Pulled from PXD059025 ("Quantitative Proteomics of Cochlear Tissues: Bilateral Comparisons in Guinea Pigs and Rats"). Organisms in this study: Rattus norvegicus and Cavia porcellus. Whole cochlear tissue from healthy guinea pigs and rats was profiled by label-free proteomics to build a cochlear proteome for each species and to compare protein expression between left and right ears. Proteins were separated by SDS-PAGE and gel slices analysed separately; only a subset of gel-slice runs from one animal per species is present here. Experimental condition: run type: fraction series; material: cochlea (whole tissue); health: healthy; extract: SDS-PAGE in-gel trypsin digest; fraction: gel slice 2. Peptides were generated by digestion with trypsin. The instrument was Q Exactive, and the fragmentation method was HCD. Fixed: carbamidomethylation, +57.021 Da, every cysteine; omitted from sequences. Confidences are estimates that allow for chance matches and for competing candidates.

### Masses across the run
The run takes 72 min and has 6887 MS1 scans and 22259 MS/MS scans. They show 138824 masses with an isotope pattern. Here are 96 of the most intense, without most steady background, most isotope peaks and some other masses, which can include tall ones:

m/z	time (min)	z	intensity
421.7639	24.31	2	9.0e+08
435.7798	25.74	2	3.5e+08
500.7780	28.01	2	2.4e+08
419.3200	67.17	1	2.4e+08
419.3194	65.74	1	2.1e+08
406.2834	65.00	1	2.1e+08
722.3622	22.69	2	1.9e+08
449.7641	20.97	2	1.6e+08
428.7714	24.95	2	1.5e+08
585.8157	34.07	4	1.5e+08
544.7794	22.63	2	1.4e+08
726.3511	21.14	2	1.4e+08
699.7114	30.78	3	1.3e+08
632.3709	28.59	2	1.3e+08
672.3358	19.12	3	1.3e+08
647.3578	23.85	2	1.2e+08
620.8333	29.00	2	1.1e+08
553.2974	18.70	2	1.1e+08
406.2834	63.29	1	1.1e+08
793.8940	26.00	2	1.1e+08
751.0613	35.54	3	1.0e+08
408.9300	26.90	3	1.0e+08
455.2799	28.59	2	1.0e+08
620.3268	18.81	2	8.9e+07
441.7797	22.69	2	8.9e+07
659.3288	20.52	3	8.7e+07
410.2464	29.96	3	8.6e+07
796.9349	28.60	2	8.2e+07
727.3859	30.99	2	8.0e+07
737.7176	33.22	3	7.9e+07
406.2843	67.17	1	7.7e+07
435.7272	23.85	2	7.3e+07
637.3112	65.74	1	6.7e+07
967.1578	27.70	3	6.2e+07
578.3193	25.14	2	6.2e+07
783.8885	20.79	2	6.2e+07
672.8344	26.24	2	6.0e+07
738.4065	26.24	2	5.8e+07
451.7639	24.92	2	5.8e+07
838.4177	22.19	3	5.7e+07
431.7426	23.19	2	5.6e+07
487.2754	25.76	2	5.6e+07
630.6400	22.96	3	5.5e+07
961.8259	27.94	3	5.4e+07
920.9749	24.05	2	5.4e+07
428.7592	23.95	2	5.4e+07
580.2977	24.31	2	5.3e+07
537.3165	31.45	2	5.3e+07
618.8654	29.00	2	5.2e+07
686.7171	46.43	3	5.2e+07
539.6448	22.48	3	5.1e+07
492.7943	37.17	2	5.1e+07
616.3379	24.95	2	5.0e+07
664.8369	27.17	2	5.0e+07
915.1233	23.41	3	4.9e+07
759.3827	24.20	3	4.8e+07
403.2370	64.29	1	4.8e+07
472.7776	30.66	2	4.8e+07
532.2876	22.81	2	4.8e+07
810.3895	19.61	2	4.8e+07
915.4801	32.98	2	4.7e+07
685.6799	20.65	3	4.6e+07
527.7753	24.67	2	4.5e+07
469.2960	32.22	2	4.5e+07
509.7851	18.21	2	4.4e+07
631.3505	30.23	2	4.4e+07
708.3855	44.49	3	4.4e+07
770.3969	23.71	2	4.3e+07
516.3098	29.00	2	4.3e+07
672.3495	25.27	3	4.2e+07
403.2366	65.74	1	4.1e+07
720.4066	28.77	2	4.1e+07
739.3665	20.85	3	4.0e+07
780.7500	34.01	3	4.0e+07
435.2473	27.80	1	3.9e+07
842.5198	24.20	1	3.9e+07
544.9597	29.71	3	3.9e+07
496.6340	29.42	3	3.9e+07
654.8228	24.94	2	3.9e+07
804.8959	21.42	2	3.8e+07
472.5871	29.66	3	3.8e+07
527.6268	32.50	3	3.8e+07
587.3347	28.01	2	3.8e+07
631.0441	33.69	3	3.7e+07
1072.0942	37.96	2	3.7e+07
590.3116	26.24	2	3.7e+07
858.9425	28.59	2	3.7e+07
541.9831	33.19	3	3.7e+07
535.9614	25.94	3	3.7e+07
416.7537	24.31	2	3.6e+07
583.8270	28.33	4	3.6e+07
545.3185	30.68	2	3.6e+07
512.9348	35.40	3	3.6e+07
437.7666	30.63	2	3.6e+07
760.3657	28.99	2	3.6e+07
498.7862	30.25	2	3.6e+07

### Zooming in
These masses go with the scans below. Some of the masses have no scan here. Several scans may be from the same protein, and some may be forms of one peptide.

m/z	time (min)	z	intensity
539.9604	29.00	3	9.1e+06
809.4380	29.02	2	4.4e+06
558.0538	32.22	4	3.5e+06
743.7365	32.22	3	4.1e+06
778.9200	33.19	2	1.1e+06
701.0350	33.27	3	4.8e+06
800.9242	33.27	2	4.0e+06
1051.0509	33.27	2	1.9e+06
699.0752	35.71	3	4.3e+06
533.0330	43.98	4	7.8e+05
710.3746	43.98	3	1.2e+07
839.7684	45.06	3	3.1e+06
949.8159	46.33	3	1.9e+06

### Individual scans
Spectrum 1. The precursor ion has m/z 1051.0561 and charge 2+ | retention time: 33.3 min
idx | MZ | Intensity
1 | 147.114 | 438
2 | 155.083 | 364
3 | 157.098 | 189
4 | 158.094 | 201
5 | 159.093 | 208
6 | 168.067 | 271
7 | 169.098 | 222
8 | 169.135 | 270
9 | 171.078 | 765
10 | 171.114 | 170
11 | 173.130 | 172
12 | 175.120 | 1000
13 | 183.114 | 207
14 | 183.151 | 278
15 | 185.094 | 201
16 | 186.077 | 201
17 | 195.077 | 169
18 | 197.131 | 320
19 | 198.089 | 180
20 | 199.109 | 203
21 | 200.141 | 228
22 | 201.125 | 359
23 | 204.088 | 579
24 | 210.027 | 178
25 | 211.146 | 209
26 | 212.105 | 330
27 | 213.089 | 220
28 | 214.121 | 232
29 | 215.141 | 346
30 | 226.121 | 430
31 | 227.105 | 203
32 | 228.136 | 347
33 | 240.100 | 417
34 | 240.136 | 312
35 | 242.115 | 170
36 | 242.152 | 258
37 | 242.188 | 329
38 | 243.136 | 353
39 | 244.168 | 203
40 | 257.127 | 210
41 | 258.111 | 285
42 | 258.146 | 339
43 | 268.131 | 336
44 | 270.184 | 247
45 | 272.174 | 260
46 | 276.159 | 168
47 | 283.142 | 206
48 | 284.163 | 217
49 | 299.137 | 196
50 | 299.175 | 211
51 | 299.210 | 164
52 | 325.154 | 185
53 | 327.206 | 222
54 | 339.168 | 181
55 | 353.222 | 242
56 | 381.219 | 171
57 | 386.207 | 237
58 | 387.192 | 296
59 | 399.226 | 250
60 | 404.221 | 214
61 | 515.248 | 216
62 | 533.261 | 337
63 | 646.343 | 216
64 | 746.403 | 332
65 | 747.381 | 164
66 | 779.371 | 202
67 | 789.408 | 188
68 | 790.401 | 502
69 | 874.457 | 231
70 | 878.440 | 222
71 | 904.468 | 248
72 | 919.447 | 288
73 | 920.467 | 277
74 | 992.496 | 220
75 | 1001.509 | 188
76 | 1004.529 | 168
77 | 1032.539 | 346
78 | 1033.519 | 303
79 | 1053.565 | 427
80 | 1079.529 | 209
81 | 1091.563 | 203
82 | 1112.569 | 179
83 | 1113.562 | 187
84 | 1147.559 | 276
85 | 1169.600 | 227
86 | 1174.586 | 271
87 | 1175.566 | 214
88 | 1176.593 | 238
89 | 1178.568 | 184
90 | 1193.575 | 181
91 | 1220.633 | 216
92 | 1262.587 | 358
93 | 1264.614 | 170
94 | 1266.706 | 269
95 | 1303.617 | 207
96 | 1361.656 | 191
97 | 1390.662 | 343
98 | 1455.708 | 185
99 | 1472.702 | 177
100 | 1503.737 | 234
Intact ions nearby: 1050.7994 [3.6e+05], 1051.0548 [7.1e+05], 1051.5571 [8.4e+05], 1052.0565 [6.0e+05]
Putative peptide: IKLEQQVDDLEGSLEQEK, 99%
From: Myosin-2 (Myh2, G3V6E1)
Interpreted peaks: 147.11 (y1), 242.19 (b2), 258.15 (y2-H2O), 276.16 (y2), 386.21 (y3-H2O), 387.19 (y3-NH3), 404.22 (y3), 515.25 (y4-H2O), 533.26 (y4), 646.34 (y5), 790.40 (y7), 904.47 (b16-H2O^2), 919.45 (y8), 1032.54 (y9), 1147.56 (y10), 1262.59 (y11), 1361.66 (y12), 1472.70 (y13-NH3)

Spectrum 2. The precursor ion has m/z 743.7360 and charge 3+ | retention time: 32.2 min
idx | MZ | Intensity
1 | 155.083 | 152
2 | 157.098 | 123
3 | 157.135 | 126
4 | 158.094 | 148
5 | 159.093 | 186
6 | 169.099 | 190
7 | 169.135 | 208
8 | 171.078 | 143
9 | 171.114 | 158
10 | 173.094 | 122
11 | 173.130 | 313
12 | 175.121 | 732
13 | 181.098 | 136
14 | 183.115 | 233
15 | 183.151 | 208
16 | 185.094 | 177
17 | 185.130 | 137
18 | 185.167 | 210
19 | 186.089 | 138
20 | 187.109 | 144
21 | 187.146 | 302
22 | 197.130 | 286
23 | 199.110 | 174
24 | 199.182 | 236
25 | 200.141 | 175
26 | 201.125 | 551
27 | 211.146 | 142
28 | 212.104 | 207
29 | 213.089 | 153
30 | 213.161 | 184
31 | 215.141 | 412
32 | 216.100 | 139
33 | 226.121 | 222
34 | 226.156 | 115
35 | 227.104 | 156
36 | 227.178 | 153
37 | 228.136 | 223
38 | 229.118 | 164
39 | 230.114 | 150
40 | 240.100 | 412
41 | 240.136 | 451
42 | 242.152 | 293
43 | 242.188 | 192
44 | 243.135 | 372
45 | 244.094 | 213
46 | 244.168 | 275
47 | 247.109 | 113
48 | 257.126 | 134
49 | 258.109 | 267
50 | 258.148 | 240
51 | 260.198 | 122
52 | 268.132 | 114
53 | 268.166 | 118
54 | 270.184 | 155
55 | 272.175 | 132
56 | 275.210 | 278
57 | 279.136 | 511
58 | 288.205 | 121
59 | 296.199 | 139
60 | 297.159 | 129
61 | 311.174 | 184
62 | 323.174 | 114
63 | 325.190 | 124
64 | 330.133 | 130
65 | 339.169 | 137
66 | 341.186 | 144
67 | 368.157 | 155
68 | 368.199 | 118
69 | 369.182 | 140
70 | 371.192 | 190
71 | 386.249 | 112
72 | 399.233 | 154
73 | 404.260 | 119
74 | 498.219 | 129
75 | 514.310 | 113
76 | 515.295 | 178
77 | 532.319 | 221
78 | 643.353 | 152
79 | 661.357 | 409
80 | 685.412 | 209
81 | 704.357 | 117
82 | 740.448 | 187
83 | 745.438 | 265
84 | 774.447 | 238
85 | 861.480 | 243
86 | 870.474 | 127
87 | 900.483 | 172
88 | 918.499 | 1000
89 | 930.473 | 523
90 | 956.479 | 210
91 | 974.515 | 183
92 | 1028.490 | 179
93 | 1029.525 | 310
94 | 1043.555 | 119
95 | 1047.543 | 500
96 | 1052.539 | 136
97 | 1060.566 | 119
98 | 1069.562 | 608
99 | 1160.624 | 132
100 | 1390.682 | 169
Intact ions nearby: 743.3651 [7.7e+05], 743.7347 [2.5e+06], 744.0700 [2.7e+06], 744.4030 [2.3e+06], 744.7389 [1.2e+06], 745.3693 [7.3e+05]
Against scan 1, this peptide measures about 128.09 Da heavier. Recurring here: scan 1's b2. Shifted by that mass: that scan's y1 to 275.21 (y2 here), y3 to 532.32 (y4 here), y4 to 661.36 (y5 here), y5 to 774.45 (y6 here), y7 to 918.50 (y8 here).
Putative peptide: IKLEQQVDDLEGSLEQEKK, 99%
From: Myosin-2 (Myh2, G3V6E1)
Interpreted peaks: 169.14 (b3-H2O^2), 242.19 (b2), 258.15 (y4-NH3^2), 275.21 (y2), 330.13 (internal-VDD), 514.31 (y4-H2O), 532.32 (y4), 643.35 (y5-H2O), 661.36 (y5), 774.45 (y6), 861.48 (y7), 900.48 (y8-H2O), 918.50 (y8), 1029.53 (y9-H2O), 1047.54 (y9), 1052.54 (b9-NH3), 1069.56 (b9), 1160.62 (y10), 1390.68 (y12)

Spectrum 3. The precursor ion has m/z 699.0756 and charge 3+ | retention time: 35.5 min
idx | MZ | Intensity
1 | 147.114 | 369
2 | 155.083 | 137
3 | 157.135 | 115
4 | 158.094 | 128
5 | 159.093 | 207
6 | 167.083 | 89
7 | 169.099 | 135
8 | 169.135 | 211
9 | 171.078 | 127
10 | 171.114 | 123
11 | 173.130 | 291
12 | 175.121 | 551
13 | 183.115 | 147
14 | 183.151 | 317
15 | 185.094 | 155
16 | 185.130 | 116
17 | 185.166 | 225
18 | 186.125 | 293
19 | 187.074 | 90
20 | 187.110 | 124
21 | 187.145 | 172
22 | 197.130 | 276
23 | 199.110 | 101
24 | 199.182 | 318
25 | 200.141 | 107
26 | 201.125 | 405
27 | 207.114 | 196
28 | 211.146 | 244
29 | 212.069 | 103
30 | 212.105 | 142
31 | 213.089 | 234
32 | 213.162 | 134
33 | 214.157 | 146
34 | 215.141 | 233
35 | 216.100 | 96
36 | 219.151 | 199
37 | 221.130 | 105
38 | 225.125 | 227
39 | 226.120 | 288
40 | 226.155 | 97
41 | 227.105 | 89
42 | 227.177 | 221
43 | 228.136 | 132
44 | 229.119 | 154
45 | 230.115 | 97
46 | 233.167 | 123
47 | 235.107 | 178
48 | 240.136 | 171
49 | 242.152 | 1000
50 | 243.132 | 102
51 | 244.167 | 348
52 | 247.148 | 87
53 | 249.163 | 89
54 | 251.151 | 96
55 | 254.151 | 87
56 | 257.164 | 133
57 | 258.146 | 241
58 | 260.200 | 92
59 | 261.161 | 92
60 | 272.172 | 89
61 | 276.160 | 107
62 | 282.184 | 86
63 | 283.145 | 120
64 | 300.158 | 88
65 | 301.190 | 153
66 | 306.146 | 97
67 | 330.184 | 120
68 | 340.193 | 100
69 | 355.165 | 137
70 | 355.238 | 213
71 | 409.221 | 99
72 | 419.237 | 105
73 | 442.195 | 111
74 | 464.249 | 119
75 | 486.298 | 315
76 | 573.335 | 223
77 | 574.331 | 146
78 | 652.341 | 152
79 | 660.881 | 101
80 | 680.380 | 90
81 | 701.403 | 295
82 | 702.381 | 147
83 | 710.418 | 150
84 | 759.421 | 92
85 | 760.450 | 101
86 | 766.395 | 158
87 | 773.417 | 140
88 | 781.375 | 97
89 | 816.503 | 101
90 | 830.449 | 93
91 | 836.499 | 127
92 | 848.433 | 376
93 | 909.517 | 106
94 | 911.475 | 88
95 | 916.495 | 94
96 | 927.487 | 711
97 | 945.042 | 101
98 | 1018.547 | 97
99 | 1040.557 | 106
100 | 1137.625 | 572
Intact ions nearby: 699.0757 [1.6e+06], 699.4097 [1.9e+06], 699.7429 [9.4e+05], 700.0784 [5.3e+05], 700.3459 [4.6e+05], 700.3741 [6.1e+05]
Putative peptide: IQILSFAGKPLPQESPIEK, 99%
From: Amine oxidase [copper-containing] 3 (Aoc3, O08590)
Interpreted peaks: 147.11 (y1), 214.16 (a2), 225.13 (b2-NH3), 242.15 (b2), 257.16 (internal-AGK), 258.15 (y2-H2O), 276.16 (y2), 306.15 (internal-SFA), 340.19 (internal-PIE), 355.17 (internal-PQE), 355.24 (b3), 442.20 (internal-PQES), 464.25 (y8^2), 486.30 (y4), 573.34 (y5), 652.34 (internal-PLPQES), 702.38 (y6), 927.49 (y8), 1137.63 (y10)

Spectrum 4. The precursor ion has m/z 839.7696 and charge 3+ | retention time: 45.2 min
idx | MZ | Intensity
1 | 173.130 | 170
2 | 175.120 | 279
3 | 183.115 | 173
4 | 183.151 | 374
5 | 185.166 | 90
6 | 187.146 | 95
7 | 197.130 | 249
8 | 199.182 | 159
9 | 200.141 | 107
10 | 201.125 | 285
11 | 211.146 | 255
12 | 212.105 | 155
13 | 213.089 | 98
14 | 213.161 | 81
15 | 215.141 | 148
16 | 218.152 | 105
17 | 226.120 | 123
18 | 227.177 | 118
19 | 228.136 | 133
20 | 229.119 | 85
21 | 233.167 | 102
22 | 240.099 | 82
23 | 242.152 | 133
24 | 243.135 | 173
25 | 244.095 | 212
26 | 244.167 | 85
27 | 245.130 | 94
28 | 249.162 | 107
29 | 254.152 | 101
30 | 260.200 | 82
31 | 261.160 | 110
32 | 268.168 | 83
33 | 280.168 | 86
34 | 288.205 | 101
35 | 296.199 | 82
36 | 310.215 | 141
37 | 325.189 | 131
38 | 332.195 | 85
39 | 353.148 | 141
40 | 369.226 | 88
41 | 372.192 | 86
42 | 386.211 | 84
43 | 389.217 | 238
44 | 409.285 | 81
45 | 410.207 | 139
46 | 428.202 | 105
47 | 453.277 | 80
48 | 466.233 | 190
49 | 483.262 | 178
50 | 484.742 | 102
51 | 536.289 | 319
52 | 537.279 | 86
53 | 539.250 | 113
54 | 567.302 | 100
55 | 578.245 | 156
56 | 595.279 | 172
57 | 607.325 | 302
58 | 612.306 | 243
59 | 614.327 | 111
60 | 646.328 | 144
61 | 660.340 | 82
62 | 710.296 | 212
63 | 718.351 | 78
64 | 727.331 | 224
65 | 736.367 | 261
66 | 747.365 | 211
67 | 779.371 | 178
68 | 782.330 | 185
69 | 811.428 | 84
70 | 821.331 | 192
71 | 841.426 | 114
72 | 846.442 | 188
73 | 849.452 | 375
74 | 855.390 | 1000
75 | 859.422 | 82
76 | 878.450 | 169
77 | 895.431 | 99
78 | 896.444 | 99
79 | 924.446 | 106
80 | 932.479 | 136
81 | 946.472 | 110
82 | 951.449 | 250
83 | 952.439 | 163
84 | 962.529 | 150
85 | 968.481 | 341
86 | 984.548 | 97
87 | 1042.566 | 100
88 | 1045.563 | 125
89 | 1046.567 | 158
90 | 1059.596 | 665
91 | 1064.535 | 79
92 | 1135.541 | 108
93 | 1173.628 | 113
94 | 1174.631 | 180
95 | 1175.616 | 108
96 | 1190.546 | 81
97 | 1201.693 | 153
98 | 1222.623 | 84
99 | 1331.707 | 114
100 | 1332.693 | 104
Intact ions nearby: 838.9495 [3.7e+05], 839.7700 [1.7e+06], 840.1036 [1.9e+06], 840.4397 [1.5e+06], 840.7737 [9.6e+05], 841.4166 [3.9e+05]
Putative peptide: M(ox)QGTLEDQIIQANPLLEAFGNAK, 99%
From: a variant or close relative of Myosin-2 (Myh2, G3V6E1)
Interpreted peaks: 200.14 (y2-H2O), 201.13 (y2-NH3), 212.11 (b2-CH4SO), 218.15 (y2), 325.19 (internal-NPL), 332.20 (y3), 372.19 (y4-NH3), 389.22 (y4), 453.28 (internal-PLLE), 483.26 (b5-CH4SO), 536.29 (y5), 607.33 (y6), 612.31 (b6-CH4SO), 614.33 (y12-NH3^2), 718.35 (y7-H2O), 727.33 (b7-CH4SO), 736.37 (y7), 849.45 (y8), 855.39 (b8-CH4SO), 962.53 (y9), 968.48 (b9-CH4SO), 1042.57 (y19^2), 1059.60 (y10), 1173.63 (y11)

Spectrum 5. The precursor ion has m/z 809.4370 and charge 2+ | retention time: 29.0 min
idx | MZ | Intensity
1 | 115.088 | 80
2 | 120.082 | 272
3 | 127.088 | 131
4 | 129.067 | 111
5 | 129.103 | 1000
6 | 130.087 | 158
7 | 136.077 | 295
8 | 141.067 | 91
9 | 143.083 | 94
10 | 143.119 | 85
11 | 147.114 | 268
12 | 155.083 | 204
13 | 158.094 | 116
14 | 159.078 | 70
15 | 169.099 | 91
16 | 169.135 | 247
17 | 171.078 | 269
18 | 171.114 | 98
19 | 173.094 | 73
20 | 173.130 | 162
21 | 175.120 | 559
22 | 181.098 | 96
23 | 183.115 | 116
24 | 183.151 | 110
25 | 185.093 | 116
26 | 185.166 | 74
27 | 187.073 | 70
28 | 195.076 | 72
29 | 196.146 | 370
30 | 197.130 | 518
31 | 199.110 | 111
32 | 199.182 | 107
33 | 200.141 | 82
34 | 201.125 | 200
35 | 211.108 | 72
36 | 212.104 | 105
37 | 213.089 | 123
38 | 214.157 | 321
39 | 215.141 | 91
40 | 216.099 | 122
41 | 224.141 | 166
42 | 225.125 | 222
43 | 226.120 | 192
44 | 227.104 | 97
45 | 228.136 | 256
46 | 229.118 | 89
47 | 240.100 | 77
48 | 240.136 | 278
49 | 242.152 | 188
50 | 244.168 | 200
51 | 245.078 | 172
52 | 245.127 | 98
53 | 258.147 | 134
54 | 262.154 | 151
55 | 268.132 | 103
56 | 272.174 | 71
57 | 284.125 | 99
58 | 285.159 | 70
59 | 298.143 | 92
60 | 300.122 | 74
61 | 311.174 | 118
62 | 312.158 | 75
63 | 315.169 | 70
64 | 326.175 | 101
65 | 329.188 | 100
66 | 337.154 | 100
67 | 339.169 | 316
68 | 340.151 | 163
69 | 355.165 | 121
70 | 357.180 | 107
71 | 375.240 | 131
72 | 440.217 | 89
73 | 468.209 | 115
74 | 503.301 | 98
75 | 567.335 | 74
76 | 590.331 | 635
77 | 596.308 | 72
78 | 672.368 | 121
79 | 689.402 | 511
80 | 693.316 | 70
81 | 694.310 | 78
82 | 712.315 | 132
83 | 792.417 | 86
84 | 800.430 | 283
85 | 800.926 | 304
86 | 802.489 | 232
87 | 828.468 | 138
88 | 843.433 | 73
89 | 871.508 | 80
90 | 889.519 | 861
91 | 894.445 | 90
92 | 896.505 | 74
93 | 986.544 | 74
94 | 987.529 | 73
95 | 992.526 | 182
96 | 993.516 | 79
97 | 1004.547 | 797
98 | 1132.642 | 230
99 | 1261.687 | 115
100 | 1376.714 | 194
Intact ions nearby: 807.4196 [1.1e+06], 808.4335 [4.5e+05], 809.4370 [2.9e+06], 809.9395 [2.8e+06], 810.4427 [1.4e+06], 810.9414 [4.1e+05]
Putative peptide: QLDEKDSLVSQLSR, 99%
From: a variant or close relative of Myosin-2 (Myh2, G3V6E1)
Interpreted peaks: 158.09 (y1-NH3), 173.13 (internal-SL-CO), 175.12 (y1), 183.12 (internal-SL-H2O), 201.13 (internal-SL), 214.16 (a2), 216.10 (internal-SQ), 224.14 (b2-H2O), 225.13 (b2-NH3), 240.14 (internal-EK-H2O), 242.15 (b2), 245.08 (internal-DE), 245.13 (y2-NH3), 258.15 (internal-EK), 262.15 (y2), 315.17 (internal-VSQ), 329.19 (a3), 339.17 (b3-H2O), 340.15 (b3-NH3), 357.18 (b3), 375.24 (y3), 468.21 (b4-H2O), 503.30 (y4), 590.33 (y5), 596.31 (b5-H2O), 672.37 (y6-NH3), 689.40 (y6), 712.32 (b6-NH3), 800.43 (prec-H2O^2), 800.93 (prec-NH3^2), 802.49 (y7), 871.51 (y8-H2O), 889.52 (y8), 986.54 (y9-H2O), 987.53 (y9-NH3), 1004.55 (y9), 1132.64 (y10), 1261.69 (y11), 1376.71 (y12)

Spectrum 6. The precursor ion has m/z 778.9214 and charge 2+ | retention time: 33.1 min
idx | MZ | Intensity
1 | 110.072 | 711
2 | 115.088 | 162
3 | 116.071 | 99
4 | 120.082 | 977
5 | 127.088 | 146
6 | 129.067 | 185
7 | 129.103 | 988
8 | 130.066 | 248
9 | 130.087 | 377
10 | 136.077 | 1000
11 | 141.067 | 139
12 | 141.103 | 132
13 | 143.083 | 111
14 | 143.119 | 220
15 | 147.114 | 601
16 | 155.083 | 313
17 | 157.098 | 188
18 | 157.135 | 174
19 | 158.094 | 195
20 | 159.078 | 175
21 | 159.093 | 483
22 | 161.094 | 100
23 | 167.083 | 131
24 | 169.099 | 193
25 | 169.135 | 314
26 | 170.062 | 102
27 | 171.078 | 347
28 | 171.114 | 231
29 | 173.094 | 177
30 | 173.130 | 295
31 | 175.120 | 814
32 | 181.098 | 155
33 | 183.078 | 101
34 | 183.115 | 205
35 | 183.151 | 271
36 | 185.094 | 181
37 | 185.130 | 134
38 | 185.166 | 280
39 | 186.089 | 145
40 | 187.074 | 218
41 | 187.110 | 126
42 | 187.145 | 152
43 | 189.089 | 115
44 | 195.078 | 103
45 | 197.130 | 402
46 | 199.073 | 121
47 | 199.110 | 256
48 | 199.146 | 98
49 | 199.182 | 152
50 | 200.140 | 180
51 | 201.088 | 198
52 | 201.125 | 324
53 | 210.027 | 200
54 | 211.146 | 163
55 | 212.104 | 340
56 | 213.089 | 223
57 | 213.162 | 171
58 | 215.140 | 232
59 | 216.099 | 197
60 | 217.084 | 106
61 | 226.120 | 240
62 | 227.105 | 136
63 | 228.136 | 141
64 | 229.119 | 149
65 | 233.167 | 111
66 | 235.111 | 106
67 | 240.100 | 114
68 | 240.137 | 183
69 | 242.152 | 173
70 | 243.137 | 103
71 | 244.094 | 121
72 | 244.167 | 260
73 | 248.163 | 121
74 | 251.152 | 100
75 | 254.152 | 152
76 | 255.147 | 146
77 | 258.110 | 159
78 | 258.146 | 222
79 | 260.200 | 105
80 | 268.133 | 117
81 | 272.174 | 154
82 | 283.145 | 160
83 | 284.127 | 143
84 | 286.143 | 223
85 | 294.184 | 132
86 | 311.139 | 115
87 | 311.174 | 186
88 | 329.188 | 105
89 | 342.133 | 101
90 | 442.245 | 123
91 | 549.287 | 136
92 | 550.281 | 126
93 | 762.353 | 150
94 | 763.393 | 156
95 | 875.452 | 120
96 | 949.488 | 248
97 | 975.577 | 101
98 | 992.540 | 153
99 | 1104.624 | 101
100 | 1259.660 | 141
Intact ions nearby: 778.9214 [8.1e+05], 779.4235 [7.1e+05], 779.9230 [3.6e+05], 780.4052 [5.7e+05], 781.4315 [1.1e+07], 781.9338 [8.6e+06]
Putative peptide: VPTPNVSVVDLTCR, 55%
From: Glyceraldehyde-3-phosphate dehydrogenase (Gapdh, P04797) (or a close relative), if the peptide is right
Interpreted peaks: 158.09 (y1-NH3), 169.14 (a2), 175.12 (y1), 197.13 (b2), 549.29 (y4), 949.49 (y8), 1259.66 (y11)

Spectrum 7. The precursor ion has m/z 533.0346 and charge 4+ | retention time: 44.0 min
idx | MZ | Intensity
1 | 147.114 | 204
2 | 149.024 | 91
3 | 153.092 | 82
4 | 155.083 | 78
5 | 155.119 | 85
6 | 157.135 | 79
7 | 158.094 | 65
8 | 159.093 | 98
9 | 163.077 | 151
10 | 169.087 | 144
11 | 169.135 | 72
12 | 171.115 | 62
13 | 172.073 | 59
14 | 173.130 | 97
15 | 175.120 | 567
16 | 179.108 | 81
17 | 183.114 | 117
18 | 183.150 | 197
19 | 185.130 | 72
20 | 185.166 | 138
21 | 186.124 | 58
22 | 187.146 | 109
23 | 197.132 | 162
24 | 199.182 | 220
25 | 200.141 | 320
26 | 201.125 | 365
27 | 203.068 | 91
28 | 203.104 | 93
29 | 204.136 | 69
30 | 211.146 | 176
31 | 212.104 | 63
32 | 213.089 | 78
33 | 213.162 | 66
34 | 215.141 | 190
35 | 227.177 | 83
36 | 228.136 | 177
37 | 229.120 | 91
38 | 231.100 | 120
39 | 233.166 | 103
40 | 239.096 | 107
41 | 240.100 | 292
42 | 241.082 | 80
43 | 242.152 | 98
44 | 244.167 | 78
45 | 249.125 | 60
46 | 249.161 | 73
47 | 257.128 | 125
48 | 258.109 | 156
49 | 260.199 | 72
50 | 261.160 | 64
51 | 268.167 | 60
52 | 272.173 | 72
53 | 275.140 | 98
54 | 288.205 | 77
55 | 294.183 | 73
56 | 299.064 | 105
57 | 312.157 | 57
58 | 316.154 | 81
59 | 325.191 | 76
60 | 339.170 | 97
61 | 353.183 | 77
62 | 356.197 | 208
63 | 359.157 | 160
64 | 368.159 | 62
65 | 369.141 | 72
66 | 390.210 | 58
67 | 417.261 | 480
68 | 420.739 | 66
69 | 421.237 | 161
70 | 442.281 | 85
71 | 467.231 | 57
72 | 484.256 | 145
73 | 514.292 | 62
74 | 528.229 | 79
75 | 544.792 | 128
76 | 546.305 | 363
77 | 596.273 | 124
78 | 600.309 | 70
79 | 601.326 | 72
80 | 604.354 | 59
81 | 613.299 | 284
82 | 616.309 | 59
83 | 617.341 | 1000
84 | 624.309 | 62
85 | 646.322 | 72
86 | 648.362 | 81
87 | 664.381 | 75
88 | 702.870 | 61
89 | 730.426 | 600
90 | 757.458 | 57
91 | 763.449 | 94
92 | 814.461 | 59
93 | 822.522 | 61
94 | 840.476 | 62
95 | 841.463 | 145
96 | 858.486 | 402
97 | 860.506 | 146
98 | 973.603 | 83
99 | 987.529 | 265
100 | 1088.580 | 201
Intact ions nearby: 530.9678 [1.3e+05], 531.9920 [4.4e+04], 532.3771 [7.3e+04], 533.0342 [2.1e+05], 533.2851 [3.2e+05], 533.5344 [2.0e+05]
Putative peptide: NLQQEISDLTEQIAEGGKR, 99%
From: Myosin-2 (Myh2, G3V6E1)
Interpreted peaks: 157.14 (internal-IA-CO), 158.09 (y1-NH3), 173.13 (internal-IS-CO), 175.12 (y1), 183.11 (internal-IS-H2O), 185.13 (internal-IA), 186.12 (internal-GK), 187.15 (internal-LT-CO), 197.13 (internal-LT-H2O), 200.14 (a2), 201.13 (internal-IS), 203.07 (internal-SD), 203.10 (internal-TE-CO), 213.09 (internal-TE-H2O), 215.14 (internal-LT), 228.14 (b2), 229.12 (internal-DL), 231.10 (internal-TE), 240.10 (internal-QE-H2O), 242.15 (internal-LQ), 257.13 (internal-QQ), 258.11 (internal-QE), 316.15 (internal-ISD), 339.17 (b3-NH3), 356.20 (b3), 359.16 (internal-TEQ), 417.26 (y4), 420.74 (y8-H2O^2), 421.24 (y8-NH3^2), 467.23 (b4-NH3), 484.26 (b4), 544.79 (y10^2), 546.31 (y5), 596.27 (b5-NH3), 600.31 (y6-NH3), 613.30 (b5), 617.34 (y6), 730.43 (y7), 840.48 (y8-H2O), 841.46 (y8-NH3), 858.49 (y8), 987.53 (y9), 1088.58 (y10)

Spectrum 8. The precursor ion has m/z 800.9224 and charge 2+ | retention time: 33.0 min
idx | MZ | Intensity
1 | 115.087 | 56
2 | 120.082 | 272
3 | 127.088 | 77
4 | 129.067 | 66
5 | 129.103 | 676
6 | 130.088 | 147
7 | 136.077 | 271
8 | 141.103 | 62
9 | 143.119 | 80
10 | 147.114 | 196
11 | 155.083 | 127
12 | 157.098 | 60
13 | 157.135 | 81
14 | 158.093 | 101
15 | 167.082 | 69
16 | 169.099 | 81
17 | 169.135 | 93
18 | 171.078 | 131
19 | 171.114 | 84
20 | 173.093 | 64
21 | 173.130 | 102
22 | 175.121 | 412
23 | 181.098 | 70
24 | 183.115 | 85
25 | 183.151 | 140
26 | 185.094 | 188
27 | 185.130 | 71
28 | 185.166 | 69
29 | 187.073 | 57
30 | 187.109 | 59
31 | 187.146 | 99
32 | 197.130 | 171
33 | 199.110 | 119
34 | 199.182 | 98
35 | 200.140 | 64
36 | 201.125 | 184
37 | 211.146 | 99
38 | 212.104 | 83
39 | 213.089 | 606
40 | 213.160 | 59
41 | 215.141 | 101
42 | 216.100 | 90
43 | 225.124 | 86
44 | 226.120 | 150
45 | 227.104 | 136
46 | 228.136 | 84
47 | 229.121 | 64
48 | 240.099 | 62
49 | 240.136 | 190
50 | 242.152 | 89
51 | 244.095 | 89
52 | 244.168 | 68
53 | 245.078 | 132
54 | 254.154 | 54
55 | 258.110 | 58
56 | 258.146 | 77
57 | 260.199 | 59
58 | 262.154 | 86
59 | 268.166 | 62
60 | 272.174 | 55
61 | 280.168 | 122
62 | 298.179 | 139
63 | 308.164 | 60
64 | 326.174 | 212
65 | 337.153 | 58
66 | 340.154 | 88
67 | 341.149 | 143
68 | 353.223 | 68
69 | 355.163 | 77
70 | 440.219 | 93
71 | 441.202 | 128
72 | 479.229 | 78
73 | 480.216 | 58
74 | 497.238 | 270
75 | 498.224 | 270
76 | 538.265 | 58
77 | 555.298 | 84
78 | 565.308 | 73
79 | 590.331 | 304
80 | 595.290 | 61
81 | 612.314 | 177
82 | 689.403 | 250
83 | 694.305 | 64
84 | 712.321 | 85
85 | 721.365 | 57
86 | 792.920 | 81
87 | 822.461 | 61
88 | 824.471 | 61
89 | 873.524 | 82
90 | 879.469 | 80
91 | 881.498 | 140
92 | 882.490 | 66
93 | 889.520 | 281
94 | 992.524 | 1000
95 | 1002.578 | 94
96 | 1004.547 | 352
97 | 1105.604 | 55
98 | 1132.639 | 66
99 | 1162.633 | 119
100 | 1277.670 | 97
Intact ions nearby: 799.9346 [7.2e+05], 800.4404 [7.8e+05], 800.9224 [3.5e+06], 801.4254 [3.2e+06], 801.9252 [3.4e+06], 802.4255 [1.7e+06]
Relative to scan 5, this peptide measures about 17.03 Da lighter. Recurring here: that scan's y1, y2, y5, y6, y8, y9 and y10. Moved by the same mass: that scan's b2 to 225.12, b3 to 340.15.
Putative peptide: (pyro)-QLDEKDSLVSQLSR, 99%
From: a variant or close relative of Myosin-2 (Myh2, G3V6E1)
Interpreted peaks: 158.09 (y1-NH3), 175.12 (y1), 197.13 (a2), 225.12 (b2), 262.15 (y2), 340.15 (b3), 590.33 (y5), 689.40 (y6), 694.31 (b6-H2O), 712.32 (b6), 889.52 (y8), 1004.55 (y9), 1132.64 (y10)

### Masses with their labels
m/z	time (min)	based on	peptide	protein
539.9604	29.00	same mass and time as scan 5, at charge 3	QLDEKDSLVSQLSR	a variant or close relative of Myh2
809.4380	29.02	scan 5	QLDEKDSLVSQLSR	a variant or close relative of Myh2
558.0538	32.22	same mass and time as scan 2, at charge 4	IKLEQQVDDLEGSLEQEKK	Myh2
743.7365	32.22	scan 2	IKLEQQVDDLEGSLEQEKK	Myh2
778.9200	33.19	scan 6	VPTPNVSVVDLTCR (uncertain)	Gapdh (or a close relative), if the peptide is right
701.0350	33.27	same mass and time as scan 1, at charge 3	IKLEQQVDDLEGSLEQEK	Myh2
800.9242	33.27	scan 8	(pyro)-QLDEKDSLVSQLSR	a variant or close relative of Myh2
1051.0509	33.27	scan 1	IKLEQQVDDLEGSLEQEK	Myh2
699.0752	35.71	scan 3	IQILSFAGKPLPQESPIEK	Aoc3
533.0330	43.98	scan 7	NLQQEISDLTEQIAEGGKR	Myh2
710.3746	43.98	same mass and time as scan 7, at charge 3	NLQQEISDLTEQIAEGGKR	Myh2
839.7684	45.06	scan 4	M(ox)QGTLEDQIIQANPLLEAFGNAK	a variant or close relative of Myh2
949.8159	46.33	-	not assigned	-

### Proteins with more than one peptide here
- Scans 1, 2, 4, 5, 7 and 8: 5 peptides of Myosin-2 (Myh2, G3V6E1) or of its close relatives.